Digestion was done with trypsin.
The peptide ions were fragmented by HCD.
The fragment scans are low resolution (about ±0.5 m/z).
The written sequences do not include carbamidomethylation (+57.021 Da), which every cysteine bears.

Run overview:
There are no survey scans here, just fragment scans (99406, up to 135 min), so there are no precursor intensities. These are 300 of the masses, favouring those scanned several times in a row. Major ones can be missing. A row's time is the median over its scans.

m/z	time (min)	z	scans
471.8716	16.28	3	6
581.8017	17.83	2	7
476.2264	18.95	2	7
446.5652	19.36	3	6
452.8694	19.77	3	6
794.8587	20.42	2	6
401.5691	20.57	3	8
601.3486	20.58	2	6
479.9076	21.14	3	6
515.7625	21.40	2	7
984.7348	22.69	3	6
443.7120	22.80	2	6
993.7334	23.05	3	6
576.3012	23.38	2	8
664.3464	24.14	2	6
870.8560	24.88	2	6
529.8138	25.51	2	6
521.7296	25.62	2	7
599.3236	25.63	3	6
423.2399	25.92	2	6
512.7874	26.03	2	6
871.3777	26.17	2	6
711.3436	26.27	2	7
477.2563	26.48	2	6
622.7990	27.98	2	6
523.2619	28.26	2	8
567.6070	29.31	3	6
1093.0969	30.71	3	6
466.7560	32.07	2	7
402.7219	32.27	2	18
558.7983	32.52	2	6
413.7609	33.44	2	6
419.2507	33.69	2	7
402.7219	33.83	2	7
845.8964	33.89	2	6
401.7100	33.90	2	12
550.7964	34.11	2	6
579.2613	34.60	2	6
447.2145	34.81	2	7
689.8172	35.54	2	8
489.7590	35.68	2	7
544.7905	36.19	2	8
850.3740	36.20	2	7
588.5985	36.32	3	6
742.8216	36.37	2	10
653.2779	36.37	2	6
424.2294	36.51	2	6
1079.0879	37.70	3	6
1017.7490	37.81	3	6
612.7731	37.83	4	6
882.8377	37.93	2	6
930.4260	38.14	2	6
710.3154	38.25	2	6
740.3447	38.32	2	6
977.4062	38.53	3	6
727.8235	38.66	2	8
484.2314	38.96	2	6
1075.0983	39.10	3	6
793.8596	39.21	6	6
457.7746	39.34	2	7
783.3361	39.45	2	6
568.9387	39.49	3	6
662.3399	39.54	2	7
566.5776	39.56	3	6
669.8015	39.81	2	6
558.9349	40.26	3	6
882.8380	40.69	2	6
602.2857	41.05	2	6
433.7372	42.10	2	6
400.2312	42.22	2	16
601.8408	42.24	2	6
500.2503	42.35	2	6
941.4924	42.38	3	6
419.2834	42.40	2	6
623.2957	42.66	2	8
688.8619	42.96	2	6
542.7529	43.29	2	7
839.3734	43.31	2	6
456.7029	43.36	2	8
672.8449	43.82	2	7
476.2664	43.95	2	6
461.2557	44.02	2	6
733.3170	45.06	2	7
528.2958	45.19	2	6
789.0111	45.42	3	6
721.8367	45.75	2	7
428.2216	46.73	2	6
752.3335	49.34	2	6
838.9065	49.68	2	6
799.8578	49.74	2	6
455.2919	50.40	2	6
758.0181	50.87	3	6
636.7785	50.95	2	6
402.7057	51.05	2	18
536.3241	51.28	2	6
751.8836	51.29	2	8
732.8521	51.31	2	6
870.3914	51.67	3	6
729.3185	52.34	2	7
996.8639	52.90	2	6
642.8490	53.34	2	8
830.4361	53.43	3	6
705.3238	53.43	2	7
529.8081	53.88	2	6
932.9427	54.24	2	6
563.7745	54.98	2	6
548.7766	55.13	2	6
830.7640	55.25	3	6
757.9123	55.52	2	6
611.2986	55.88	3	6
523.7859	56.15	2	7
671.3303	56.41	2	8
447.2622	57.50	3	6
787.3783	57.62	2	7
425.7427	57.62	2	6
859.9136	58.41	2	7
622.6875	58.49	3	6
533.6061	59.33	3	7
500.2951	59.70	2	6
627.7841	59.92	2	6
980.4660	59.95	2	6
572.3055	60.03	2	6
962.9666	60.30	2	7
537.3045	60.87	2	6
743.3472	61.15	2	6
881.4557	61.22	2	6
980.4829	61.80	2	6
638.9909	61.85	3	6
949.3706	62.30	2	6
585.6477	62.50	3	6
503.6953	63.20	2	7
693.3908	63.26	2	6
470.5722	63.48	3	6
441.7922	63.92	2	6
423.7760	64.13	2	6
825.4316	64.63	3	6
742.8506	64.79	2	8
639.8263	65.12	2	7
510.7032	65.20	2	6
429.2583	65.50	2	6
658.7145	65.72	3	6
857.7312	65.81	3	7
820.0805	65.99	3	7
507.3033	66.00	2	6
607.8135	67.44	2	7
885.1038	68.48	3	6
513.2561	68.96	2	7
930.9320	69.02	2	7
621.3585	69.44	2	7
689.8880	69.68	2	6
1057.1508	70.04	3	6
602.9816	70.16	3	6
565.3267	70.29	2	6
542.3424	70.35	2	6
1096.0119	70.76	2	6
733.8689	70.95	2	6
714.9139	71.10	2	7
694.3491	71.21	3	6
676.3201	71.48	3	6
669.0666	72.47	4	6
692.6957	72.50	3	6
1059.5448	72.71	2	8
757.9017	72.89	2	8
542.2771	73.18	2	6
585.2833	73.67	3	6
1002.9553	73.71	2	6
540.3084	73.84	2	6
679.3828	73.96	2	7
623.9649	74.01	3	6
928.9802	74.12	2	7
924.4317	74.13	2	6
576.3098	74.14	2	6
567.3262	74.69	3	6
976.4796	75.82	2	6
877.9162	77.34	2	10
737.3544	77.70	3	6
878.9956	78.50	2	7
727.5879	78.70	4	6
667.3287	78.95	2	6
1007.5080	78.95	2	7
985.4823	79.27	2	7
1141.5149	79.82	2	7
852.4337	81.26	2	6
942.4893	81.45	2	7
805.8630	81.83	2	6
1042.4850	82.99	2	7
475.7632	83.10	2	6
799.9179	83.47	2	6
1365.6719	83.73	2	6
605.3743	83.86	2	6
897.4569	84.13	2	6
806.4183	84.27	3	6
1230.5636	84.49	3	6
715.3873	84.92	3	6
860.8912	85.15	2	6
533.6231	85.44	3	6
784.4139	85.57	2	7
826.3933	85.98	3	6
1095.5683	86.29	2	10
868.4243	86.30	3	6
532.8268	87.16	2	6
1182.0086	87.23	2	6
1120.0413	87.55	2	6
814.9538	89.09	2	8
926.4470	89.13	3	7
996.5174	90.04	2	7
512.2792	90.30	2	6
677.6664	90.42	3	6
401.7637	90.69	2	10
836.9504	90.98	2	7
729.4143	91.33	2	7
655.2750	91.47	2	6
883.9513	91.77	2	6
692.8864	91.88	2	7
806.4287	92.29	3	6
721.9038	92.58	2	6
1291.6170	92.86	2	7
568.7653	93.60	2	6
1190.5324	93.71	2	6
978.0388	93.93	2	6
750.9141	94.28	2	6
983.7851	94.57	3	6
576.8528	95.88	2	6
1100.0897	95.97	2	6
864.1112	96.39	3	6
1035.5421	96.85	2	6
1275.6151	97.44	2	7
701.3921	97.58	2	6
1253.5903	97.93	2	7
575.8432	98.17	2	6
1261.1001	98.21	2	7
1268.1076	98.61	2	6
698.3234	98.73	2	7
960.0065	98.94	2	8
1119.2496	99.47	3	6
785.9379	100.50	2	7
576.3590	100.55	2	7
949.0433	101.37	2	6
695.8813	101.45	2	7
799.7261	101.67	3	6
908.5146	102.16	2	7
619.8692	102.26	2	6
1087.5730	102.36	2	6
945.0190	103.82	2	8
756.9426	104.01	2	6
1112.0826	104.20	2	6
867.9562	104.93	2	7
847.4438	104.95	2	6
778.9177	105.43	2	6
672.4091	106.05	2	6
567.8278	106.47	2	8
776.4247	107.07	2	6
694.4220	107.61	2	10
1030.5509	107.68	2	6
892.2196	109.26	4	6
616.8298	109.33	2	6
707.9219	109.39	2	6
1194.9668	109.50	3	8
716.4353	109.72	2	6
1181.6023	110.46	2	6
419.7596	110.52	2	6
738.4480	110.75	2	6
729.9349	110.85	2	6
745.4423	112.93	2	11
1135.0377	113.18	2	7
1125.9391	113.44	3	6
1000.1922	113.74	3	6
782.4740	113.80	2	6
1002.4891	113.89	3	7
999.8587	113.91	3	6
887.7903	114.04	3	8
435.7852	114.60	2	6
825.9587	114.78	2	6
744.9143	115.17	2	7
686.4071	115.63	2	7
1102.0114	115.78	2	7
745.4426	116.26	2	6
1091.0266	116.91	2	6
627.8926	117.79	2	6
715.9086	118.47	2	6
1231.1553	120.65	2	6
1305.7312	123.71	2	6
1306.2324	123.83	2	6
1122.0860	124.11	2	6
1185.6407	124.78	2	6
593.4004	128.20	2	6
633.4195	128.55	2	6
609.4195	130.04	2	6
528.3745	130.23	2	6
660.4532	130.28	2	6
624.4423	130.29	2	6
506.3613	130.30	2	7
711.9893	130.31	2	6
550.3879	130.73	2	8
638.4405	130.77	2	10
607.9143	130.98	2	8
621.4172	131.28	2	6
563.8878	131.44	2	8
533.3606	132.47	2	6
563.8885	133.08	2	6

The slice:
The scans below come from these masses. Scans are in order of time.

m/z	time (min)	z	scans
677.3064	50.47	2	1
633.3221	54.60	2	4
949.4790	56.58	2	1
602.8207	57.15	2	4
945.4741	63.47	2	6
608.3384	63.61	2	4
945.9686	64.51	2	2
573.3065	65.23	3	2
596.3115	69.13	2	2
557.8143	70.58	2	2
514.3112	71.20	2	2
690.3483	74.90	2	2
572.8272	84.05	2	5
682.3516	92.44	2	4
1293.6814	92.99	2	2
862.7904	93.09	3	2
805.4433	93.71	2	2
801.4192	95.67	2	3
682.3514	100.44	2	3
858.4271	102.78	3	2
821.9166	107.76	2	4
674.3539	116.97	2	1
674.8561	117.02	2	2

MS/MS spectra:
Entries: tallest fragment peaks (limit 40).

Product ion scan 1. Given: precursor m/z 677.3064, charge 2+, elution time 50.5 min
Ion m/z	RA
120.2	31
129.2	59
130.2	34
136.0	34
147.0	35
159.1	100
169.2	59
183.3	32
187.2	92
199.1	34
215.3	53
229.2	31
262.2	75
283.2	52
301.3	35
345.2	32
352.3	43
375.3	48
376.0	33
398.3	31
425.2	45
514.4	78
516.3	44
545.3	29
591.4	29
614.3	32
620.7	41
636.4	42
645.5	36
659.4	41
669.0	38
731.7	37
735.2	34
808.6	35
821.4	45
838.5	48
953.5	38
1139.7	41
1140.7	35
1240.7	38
Peptide: LTWDGNQNYDK [99%]
Interpreted peaks:
129.2,y1-H2O
136.0,Y immonium
147.0,y1
159.1,W immonium
187.2,a2
215.3,b2
262.2,y2
425.2,y3
516.3,b4
545.3,a5
838.5,y7
953.5,y8
1139.7,y9
1140.7,y9 M+1
1240.7,y10

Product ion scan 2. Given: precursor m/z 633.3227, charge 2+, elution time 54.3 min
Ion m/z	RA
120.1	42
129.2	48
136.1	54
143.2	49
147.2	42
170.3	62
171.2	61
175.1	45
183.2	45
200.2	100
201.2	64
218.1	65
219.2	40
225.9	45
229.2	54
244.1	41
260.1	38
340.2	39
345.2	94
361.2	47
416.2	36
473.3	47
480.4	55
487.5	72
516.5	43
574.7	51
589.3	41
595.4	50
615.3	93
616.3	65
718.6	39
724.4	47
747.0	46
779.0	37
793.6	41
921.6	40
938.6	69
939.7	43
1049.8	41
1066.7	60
Peptide: AQQTLEDYGIK [99%]
Interpreted peaks:
129.2,y1-H2O
136.1,Y immonium
147.2,y1
183.2,b2-NH3
200.2,b2
480.4,y4
595.4,y5
724.4,y6
938.6,y8
939.7,y8 M+1
1066.7,y9

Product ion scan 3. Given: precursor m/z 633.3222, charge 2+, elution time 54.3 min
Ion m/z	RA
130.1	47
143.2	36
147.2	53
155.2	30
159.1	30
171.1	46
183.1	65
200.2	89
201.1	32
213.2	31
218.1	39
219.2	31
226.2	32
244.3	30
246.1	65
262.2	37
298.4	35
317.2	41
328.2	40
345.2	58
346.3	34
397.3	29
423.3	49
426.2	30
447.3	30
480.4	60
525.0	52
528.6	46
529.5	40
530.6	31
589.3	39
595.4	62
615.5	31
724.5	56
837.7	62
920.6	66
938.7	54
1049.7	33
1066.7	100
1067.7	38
Same precursor as scan 2 and at about the same time. Recurring here: that scan's b2, y1, y4, y5, y6, y8 and y9.
Peptide: AQQTLEDYGIK [99%]
Interpreted peaks:
147.2,y1
183.1,b2-NH3
200.2,b2
298.4,y5^2
317.2,y3
328.2,b3
480.4,y4
595.4,y5
724.5,y6
837.7,y7
938.7,y8
1066.7,y9
1067.7,y9 M+1

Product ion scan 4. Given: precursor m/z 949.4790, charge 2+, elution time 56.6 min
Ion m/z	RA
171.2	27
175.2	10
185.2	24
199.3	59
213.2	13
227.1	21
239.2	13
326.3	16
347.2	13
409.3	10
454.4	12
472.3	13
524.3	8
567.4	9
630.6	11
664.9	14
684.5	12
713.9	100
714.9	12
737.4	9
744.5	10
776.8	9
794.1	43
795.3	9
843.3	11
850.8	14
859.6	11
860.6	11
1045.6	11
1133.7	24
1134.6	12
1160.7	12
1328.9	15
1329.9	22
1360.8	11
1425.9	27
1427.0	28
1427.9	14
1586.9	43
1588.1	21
Peptide: VVLPEVQTQQDDAQKAE [90%]
Interpreted peaks:
171.2,a2
199.3,b2
347.2,y3
409.3,b4
567.4,y10^2
794.1,y14^2
850.8,y15^2
1133.7,y10
1134.6,y10 M+1
1360.8,y12
1586.9,y14
1588.1,y14 M+1

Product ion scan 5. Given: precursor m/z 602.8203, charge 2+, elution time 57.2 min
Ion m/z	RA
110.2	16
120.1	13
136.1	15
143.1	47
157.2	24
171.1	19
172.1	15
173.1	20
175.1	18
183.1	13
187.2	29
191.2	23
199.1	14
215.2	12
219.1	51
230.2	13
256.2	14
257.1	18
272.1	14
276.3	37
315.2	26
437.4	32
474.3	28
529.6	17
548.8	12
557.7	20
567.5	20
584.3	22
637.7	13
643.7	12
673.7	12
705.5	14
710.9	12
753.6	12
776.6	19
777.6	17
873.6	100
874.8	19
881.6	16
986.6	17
Peptide: AFLPASQVDTR [99%]
Interpreted peaks:
120.1,F immonium
157.2,y1-H2O
175.1,y1
191.2,a2
219.1,b2
276.3,y2
437.4,y8^2
567.5,y10^2
705.5,y6
776.6,y7
873.6,y8
874.8,y8 M+1
986.6,y9

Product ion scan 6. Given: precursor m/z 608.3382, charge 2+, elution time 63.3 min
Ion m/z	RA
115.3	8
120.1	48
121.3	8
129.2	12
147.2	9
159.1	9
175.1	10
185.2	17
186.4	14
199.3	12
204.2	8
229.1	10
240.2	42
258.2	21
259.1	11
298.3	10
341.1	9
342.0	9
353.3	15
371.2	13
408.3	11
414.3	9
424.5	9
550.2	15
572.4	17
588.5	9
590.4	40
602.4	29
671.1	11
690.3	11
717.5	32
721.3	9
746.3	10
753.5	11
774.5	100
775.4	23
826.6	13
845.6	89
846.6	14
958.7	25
Peptide: GSILAGDGSVLAR [99%]
Interpreted peaks:
175.1,y1
240.2,b3-H2O
258.2,b3
353.3,b4-H2O
371.2,b4
414.3,a5 or y9-H2O^2
424.5,b5-H2O
602.4,y6
717.5,y7
774.5,y8
775.4,y8 M+1
845.6,y9
846.6,y9 M+1
958.7,y10

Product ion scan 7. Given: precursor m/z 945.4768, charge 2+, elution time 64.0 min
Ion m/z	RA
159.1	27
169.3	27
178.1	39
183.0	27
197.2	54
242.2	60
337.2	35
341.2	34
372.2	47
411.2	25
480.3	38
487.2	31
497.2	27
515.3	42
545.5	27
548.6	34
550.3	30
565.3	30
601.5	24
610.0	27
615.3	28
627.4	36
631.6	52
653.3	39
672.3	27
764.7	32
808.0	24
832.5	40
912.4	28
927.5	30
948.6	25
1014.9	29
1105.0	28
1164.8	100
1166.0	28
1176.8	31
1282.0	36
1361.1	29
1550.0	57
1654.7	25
Peptide: AAVVSGQLNGFNSDQNLR [60%] or something else [40%]
Interpreted peaks:
242.2,b3
341.2,b4
1164.8,y10
1166.0,y10 M+1
1361.1,b14
1550.0,y14

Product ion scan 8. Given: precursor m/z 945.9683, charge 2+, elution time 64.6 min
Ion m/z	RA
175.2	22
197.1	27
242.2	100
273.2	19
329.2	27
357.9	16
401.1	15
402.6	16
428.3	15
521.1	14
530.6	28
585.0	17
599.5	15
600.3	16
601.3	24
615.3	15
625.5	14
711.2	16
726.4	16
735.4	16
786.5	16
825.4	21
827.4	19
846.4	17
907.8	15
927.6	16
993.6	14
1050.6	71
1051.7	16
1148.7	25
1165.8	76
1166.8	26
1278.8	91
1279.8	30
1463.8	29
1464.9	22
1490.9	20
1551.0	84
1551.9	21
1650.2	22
Peptide: AAVVSGQLN(+0.98)GFNSDQNLR [98%]
Interpreted peaks:
175.2,y1
242.2,b3
402.6,y3
428.3,b5
530.6,y4
726.4,b8
846.4,y7
993.6,y8
1050.6,y9
1051.7,y9 M+1
1148.7,y10-NH3
1165.8,y10
1166.8,y10 M+1
1278.8,y11
1279.8,y11 M+1
1463.8,y13
1464.9,y13 M+1
1551.0,y14
1551.9,y14 M+1
1650.2,y15

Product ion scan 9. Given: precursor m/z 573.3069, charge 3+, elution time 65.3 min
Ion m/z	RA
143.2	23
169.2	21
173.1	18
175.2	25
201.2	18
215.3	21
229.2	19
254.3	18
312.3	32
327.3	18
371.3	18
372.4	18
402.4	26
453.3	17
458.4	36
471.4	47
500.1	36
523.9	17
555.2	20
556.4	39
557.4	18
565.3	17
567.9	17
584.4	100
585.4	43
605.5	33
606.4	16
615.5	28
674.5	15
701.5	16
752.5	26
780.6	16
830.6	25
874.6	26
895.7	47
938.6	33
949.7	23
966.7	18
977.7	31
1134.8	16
Peptide: RINSIPVDAM(+15.99)FSPVR [99%]
Interpreted peaks:
175.2,y1
371.3,y3
453.3,b4-H2O
458.4,y4
471.4,b4
567.9,y10^2
584.4,b5
585.4,b5 M+1
605.5,y5
606.4,y5 M+1
615.5,y11-H2O^2
674.5,b12^2
752.5,y6
780.6,b7
895.7,b8
938.6,y8
966.7,b9
1134.8,y10

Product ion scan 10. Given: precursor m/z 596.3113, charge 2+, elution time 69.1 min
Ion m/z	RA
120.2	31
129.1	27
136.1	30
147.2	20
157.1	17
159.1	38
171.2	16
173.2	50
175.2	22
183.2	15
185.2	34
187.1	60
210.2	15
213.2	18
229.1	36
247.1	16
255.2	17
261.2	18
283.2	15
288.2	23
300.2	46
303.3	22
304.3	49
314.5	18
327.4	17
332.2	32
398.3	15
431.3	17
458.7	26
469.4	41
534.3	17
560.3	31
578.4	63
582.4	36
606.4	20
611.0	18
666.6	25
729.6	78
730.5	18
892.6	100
Peptide: DALYFLHAGGK [99%]
Interpreted peaks:
120.2,F immonium
129.1,y1-H2O
136.1,Y immonium
147.2,y1
159.1,a2
187.1,b2
261.2,y3
300.2,b3
332.2,y4
469.4,y5
582.4,y6
729.6,y7
730.5,y7 M+1
892.6,y8

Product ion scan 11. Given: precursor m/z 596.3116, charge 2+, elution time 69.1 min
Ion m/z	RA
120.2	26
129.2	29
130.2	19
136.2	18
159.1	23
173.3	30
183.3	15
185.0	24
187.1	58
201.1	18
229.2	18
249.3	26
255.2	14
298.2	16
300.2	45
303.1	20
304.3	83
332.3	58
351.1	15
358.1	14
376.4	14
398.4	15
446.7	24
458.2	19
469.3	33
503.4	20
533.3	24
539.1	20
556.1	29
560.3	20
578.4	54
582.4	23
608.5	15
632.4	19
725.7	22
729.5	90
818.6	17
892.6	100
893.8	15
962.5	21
Same precursor as scan 10 and at about the same time. The peaks in common include that scan's b2, b3, y4, y5, y6, y7 and y8.
Peptide: DALYFLHAGGK [99%]
Interpreted peaks:
120.2,F immonium
129.2,y1-H2O
136.2,Y immonium
159.1,a2
187.1,b2
300.2,b3
332.3,y4
469.3,y5
503.4,y9^2
539.1,y10^2
582.4,y6
729.5,y7
892.6,y8

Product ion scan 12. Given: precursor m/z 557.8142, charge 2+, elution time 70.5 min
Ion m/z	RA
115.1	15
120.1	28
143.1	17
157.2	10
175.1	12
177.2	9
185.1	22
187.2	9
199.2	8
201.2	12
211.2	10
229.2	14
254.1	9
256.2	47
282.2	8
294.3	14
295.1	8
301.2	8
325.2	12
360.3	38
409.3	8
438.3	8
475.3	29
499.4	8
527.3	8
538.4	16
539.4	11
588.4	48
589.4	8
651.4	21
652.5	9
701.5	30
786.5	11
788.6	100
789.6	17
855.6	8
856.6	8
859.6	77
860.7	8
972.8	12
Peptide: AALASLLDQGR [99%]
Interpreted peaks:
115.1,a2
143.1,b2
157.2,y1-H2O
175.1,y1
256.2,b3
360.3,y3
475.3,y4
499.4,a6
527.3,b6
588.4,y5
589.4,y5 M+1
701.5,y6
788.6,y7
789.6,y7 M+1
855.6,a9
859.6,y8
860.7,y8 M+1
972.8,y9

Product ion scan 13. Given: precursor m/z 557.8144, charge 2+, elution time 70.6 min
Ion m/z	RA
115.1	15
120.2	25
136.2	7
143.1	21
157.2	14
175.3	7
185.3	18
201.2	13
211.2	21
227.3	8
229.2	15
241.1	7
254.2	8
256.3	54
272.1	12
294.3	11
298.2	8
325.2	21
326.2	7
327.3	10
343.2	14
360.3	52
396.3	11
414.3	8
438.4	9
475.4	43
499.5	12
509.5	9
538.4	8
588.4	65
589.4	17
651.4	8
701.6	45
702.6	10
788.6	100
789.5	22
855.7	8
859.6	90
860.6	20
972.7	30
Same precursor as scan 12 and at about the same time. Shared peaks include that scan's y1, y3, y4, y5, y6, y7, y8 and y9.
Peptide: AALASLLDQGR [99%]
Interpreted peaks:
115.1,a2
143.1,b2
157.2,y1-H2O
175.3,y1
256.3,b3
327.3,b4
343.2,y3-NH3
360.3,y3
396.3,b5-H2O
414.3,b5
475.4,y4
509.5,b6-H2O
588.4,y5
589.4,y5 M+1
701.6,y6
702.6,y6 M+1
788.6,y7
789.5,y7 M+1
855.7,a9
859.6,y8
860.6,y8 M+1
972.7,y9

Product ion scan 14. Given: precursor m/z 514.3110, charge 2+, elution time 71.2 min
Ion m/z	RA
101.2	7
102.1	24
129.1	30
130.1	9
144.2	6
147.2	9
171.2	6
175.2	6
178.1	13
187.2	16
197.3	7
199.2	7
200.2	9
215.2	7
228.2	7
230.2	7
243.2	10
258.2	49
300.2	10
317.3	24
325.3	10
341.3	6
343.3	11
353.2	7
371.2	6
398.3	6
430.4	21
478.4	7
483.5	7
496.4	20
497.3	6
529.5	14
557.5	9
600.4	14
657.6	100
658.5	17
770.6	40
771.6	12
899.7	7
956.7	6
Peptide: AGELGAVIGLK [99%]
Interpreted peaks:
101.2,a2
129.1,b2
147.2,y1
230.2,a3
243.2,y2-NH3
258.2,b3
300.2,y3-NH3
317.3,y3
343.3,a4
353.2,b4-H2O
371.2,b4
430.4,y4
529.5,y5
600.4,y6
657.6,y7
658.5,y7 M+1
770.6,y8
771.6,y8 M+1
899.7,y9
956.7,y10

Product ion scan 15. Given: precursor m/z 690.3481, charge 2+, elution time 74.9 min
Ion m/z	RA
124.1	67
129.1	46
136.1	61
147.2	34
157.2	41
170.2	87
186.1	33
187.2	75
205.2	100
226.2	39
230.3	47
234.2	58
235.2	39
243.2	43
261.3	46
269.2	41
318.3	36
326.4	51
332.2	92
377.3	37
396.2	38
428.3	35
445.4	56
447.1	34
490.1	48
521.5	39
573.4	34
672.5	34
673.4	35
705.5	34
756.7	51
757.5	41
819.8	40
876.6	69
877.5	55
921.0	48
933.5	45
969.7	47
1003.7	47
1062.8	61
Peptide: GM(+15.99)IEDLM(+15.99)LLANK [99%]
Interpreted peaks:
129.1,y1-H2O
147.2,y1
187.2,b2-H2O
205.2,b2
243.2,y2-H2O
261.3,y2
318.3,b3
332.2,y3
445.4,y4
705.5,y6
933.5,y8
1062.8,y9

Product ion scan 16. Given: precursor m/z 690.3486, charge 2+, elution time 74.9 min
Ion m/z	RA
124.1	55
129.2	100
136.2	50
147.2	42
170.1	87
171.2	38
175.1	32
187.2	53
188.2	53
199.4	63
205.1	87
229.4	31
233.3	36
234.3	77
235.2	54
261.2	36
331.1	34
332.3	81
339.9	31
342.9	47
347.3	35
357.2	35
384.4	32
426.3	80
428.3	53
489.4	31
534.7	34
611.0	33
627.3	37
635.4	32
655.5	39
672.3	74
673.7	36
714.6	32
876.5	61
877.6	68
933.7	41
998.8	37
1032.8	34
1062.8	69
Same precursor as scan 15 and at about the same time. Recurring here: scan 15's b2, y1, y2, y3, y8 and y9.
Peptide: GM(+15.99)IEDLM(+15.99)LLANK [99%]
Interpreted peaks:
129.2,y1-H2O
147.2,y1
205.1,b2
261.2,y2
332.3,y3
933.7,y8
1062.8,y9

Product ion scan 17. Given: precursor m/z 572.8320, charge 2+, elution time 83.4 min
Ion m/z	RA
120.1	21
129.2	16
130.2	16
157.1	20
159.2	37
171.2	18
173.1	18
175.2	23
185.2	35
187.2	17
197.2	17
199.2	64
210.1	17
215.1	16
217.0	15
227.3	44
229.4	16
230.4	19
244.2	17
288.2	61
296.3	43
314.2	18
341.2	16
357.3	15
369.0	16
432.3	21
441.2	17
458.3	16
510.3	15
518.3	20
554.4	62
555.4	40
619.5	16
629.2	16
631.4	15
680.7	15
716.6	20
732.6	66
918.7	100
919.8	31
Peptide: LLSVTLDDLR [99%]
Interpreted peaks:
157.1,y1-H2O
175.2,y1
199.2,a2
227.3,b2
288.2,y2
296.3,b3-H2O
314.2,b3
518.3,y4
631.4,y5
732.6,y6
918.7,y8
919.8,y8 M+1

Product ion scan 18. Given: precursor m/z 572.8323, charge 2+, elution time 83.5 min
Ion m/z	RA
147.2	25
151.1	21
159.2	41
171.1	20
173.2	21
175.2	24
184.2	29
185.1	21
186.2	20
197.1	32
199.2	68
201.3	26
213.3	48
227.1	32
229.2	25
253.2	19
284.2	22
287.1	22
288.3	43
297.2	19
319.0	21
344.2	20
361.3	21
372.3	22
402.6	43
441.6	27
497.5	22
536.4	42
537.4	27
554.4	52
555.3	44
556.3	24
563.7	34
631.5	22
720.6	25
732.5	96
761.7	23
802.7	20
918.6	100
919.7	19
The same precursor as scan 17 and at about the same time. Recurring here: scan 17's b2, y1, y2, y5, y6 and y8.
Peptide: LLSVTLDDLR [99%]
Interpreted peaks:
175.2,y1
199.2,a2
227.1,b2
288.3,y2
563.7,precursor-H2O^2
631.5,y5
732.5,y6
918.6,y8
919.7,y8 M+1

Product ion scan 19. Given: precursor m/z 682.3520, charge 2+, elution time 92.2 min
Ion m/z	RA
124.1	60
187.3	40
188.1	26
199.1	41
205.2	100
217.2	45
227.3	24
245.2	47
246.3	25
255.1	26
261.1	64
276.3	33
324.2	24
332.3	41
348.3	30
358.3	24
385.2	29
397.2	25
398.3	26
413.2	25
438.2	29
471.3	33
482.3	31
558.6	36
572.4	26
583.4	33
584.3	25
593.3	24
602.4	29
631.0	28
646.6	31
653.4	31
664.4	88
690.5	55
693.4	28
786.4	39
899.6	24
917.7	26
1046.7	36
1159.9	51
Compared with scan 15, this peptide measures about 15.99 Da lighter. Recurring here: scan 15's b2, y2 and y3. Moved by the same mass: that scan's y8 to 917.7, y9 to 1046.7.
Peptide: GM(+15.99)IEDLMLLANK [99%]
Interpreted peaks:
205.2,b2
261.1,y2
332.3,y3
558.6,y5
899.6,y8-H2O
917.7,y8
1046.7,y9
1159.9,y10

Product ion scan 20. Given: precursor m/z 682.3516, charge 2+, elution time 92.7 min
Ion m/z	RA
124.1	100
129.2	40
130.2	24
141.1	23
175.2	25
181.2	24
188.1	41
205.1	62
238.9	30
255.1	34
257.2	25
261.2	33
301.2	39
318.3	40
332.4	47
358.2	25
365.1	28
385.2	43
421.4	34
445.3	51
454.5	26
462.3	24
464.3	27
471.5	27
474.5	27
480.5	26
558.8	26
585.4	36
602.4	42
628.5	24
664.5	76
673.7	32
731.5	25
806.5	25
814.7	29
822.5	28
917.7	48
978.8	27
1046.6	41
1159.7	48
Same precursor as scan 19. Recurring here: that scan's b2, y2, y3, y8, y9 and y10.
Peptide: GM(+15.99)IEDLMLLANK [99%]
Interpreted peaks:
129.2,y1-H2O
205.1,b2
261.2,y2
318.3,b3
332.4,y3
445.3,y4
673.7,precursor-H2O^2
806.5,b7
917.7,y8
1046.6,y9
1159.7,y10

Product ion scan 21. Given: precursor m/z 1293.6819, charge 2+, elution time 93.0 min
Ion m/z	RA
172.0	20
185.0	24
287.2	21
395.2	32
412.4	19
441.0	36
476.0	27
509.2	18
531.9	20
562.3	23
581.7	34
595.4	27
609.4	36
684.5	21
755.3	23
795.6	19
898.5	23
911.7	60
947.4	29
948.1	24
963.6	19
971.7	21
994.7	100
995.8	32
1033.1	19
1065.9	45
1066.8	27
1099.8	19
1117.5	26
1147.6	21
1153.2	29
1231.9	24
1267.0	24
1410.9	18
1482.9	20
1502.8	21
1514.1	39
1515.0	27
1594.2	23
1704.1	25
Peptide: LAGAQGANNIYFTTVAPPLDSVPAAK [60%] or something else [40%]
Interpreted peaks:
185.0,b2
994.7,y10
995.8,y10 M+1
1065.9,y11
1066.8,y11 M+1
1514.1,y15
1515.0,y15 M+1

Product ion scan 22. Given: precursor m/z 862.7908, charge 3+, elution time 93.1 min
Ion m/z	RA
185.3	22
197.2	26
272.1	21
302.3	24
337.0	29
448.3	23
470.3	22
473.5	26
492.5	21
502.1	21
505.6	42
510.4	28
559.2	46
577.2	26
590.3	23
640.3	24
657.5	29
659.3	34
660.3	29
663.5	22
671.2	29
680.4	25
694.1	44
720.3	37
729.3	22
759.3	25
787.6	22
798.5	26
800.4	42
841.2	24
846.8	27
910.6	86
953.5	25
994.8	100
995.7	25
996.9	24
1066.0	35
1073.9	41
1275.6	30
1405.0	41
Peptide: LAGAQGANNIYFTTVAPPLDSVPAAK [60%] or something else [40%]
Interpreted peaks:
185.3,b2
800.4,y8
910.6,b10
994.8,y10
995.7,y10 M+1
1066.0,y11
1073.9,y21^2

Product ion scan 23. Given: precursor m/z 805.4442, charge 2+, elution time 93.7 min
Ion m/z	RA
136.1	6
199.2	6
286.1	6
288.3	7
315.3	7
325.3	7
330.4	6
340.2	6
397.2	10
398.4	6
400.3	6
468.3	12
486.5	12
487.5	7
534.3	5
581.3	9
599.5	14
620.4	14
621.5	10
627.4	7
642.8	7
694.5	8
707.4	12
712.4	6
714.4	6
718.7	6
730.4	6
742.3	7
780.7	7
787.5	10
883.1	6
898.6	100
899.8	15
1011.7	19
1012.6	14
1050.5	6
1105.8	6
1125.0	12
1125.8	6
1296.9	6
Peptide: EALTALLPAPEDTLR [90%]
Interpreted peaks:
288.3,y2
397.2,b4-H2O
468.3,b5-H2O
486.5,b5 or y4-H2O
581.3,b6-H2O
599.5,b6
694.5,b7-H2O
730.4,y6
898.6,y8
899.8,y8 M+1
1011.7,y9
1012.6,y9 M+1
1296.9,y12

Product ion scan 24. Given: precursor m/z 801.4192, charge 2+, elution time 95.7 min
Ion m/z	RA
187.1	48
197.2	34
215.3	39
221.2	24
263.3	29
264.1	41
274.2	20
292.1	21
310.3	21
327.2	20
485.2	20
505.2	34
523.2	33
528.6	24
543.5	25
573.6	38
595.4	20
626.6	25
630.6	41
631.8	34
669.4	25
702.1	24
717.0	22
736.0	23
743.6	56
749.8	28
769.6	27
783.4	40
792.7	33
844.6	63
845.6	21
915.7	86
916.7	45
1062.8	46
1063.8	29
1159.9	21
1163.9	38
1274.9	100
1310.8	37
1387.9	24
Peptide: QYFTFATLSPTGIR [99%]
Interpreted peaks:
264.1,a2
274.2,b2-H2O
292.1,b2
543.5,y5
630.6,y6
669.4,b5-H2O
743.6,y7
792.7,precursor-H2O^2
844.6,y8
845.6,y8 M+1
915.7,y9
916.7,y9 M+1
1062.8,y10
1063.8,y10 M+1
1163.9,y11
1310.8,y12

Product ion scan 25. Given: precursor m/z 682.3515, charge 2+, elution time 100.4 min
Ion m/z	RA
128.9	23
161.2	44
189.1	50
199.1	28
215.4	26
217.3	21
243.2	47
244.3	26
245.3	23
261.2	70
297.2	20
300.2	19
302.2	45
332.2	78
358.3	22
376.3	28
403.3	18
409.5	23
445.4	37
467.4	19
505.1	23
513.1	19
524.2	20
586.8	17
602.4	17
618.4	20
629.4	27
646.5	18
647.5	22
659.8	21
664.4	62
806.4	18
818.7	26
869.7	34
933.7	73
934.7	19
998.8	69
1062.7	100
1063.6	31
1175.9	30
The same precursor as scan 20, but 8 min later. A modification may sit on another residue here, which would move the fragments between the two sites. Shared peaks include that scan's b7, y2, y3 and y4.
Peptide: GMIEDLM(+15.99)LLANK [99%]
Interpreted peaks:
161.2,a2
189.1,b2
243.2,y2-H2O
261.2,y2
302.2,b3
332.2,y3
403.3,a4
445.4,y4
467.4,y8^2
806.4,b7
818.7,y7
933.7,y8
934.7,y8 M+1
1062.7,y9
1063.6,y9 M+1
1175.9,y10

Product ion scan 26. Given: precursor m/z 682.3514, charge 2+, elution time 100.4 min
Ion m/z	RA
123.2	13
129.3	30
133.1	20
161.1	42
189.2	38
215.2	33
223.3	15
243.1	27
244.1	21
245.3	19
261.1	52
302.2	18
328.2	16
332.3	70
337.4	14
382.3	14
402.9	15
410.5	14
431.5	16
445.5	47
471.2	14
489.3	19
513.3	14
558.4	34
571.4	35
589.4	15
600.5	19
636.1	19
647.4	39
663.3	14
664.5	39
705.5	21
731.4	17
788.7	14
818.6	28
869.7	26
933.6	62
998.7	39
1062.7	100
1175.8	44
Same precursor as scan 25 and at about the same time. The peaks in common include that scan's b3, y2, y3, y4, y7, y8, y9 and y10.
Peptide: GMIEDLM(+15.99)LLANK [99%]
Interpreted peaks:
129.3,y1-H2O
161.1,a2
189.2,b2
261.1,y2
302.2,b3
332.3,y3
431.5,b4
445.5,y4
558.4,y5
705.5,y6
818.6,y7
933.6,y8
1062.7,y9
1175.8,y10

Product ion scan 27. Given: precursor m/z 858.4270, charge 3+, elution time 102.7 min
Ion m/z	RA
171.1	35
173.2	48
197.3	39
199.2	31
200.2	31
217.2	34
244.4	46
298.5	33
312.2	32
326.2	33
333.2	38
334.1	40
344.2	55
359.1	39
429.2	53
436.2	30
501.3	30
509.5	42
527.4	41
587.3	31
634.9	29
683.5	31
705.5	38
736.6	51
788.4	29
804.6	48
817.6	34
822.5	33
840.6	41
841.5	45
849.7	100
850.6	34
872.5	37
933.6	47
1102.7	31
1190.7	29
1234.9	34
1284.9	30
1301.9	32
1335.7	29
Peptide: VVTELFWPEHTGEDEVFGQVVR [90%]
Interpreted peaks:
171.1,a2
199.2,b2
429.2,b4
501.3,y4
705.5,y6
804.6,y7
933.6,y8
1234.9,y11
1335.7,y12

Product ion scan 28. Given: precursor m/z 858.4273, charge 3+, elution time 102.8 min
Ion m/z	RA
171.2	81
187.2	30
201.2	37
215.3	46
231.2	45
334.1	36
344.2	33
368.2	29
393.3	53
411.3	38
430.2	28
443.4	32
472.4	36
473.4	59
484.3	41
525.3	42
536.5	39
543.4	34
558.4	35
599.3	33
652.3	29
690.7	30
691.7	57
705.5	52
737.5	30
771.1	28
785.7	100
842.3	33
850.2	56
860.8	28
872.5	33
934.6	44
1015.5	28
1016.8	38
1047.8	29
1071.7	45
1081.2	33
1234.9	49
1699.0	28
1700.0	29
Peptide: VVTELFWPEHTGEDEVFGQVVR [90%]
Interpreted peaks:
171.2,a2
187.2,y3^2
411.3,b4-H2O
558.4,y5
705.5,y6
850.2,y15^2
1016.8,y17^2
1699.0,y15
1700.0,y15 M+1

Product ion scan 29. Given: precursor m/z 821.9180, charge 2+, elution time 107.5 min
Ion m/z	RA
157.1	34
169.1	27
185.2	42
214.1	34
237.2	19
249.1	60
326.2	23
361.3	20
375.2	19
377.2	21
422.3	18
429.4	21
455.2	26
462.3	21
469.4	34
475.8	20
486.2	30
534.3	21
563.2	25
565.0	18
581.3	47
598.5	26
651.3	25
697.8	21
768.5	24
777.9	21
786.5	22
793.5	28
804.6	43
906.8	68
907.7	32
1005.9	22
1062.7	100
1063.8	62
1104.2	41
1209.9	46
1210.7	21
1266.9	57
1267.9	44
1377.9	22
Peptide: TM(+15.99)QGFGVLETFLQR [99%]
Interpreted peaks:
157.1,y1-H2O
249.1,b2
377.2,b3
563.2,b5-H2O or y4
581.3,b5
697.8,y12^2
793.5,y6
906.8,y7
907.7,y7 M+1
1005.9,y8
1062.7,y9
1063.8,y9 M+1
1209.9,y10
1210.7,b11-NH3
1266.9,y11
1267.9,y11 M+1
1377.9,y12-NH3

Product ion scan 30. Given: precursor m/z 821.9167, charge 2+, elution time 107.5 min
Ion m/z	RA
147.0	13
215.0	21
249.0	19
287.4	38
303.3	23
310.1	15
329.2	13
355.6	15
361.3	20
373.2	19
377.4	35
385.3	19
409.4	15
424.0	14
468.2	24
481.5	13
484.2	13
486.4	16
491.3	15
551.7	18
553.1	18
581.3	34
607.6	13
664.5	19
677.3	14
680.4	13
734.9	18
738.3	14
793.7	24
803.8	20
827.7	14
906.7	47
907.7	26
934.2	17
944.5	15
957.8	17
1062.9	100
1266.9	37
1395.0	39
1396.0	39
The same precursor as scan 29 and at about the same time. Recurring here: that scan's b2, b3, b5, y6, y7, y9 and y11.
Peptide: TM(+15.99)QGFGVLETFLQR [99%]
Interpreted peaks:
249.0,b2
303.3,y2
377.4,b3
581.3,b5
664.5,y5
793.7,y6
906.7,y7
907.7,y7 M+1
1062.9,y9
1266.9,y11
1395.0,y12
1396.0,y12 M+1

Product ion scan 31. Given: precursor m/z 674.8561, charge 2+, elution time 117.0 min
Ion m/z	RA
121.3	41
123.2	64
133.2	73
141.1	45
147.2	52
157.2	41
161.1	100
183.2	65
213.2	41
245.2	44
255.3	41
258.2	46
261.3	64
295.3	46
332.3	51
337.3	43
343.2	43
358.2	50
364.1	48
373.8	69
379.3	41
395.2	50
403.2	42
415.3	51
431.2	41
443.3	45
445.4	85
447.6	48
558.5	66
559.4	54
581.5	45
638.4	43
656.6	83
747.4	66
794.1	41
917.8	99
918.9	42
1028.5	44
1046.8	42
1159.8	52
Peptide: GMIEDLMLLANK at M+1 [99%]
Interpreted peaks:
147.2,y1
161.1,a2
261.3,y2
332.3,y3
431.2,b4
445.4,y4
558.5,y5
917.8,y8
918.9,y8 M+1
1046.8,y9
1159.8,y10

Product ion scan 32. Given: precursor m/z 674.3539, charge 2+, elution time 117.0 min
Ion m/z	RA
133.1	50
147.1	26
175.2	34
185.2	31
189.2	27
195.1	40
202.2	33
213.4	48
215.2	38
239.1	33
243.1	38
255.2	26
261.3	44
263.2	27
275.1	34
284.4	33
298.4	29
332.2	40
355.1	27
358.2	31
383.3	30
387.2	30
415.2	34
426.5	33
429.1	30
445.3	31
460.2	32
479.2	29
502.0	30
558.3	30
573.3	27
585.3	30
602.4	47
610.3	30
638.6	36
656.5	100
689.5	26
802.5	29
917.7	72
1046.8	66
Relative to scan 26, the neutral mass is about 16.00 Da lighter. The peaks in common include scan 26's b2, y2, y3, y4 and y5. Shifted by that mass: scan 26's y6 to 689.5, y7 to 802.5, y8 to 917.7, y9 to 1046.8.
Peptide: GMIEDLMLLANK [99%]
Interpreted peaks:
147.1,y1
189.2,b2
261.3,y2
284.4,b3-H2O
332.2,y3
445.3,y4
558.3,y5
689.5,y6
802.5,y7
917.7,y8
1046.8,y9

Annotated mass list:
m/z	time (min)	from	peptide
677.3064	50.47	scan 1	LTWDGNQNYDK
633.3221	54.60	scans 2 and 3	AQQTLEDYGIK
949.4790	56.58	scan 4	VVLPEVQTQQDDAQKAE
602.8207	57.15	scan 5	AFLPASQVDTR
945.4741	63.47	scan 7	AAVVSGQLNGFNSDQNLR (uncertain)
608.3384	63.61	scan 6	GSILAGDGSVLAR
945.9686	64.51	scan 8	AAVVSGQLN(+0.98)GFNSDQNLR
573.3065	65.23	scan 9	RINSIPVDAM(+15.99)FSPVR
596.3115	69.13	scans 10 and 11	DALYFLHAGGK
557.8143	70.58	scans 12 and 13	AALASLLDQGR
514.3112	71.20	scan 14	AGELGAVIGLK
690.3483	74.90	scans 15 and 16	GM(+15.99)IEDLM(+15.99)LLANK
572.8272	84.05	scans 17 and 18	LLSVTLDDLR
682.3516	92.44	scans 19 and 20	GM(+15.99)IEDLMLLANK
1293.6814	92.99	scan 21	LAGAQGANNIYFTTVAPPLDSVPAAK (uncertain)
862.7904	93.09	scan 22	LAGAQGANNIYFTTVAPPLDSVPAAK (uncertain)
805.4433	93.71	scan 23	EALTALLPAPEDTLR
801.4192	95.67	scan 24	QYFTFATLSPTGIR
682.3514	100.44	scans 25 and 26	GMIEDLM(+15.99)LLANK
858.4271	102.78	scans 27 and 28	VVTELFWPEHTGEDEVFGQVVR
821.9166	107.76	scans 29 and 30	TM(+15.99)QGFGVLETFLQR
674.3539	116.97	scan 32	GMIEDLMLLANK
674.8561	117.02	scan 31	GMIEDLMLLANK at M+1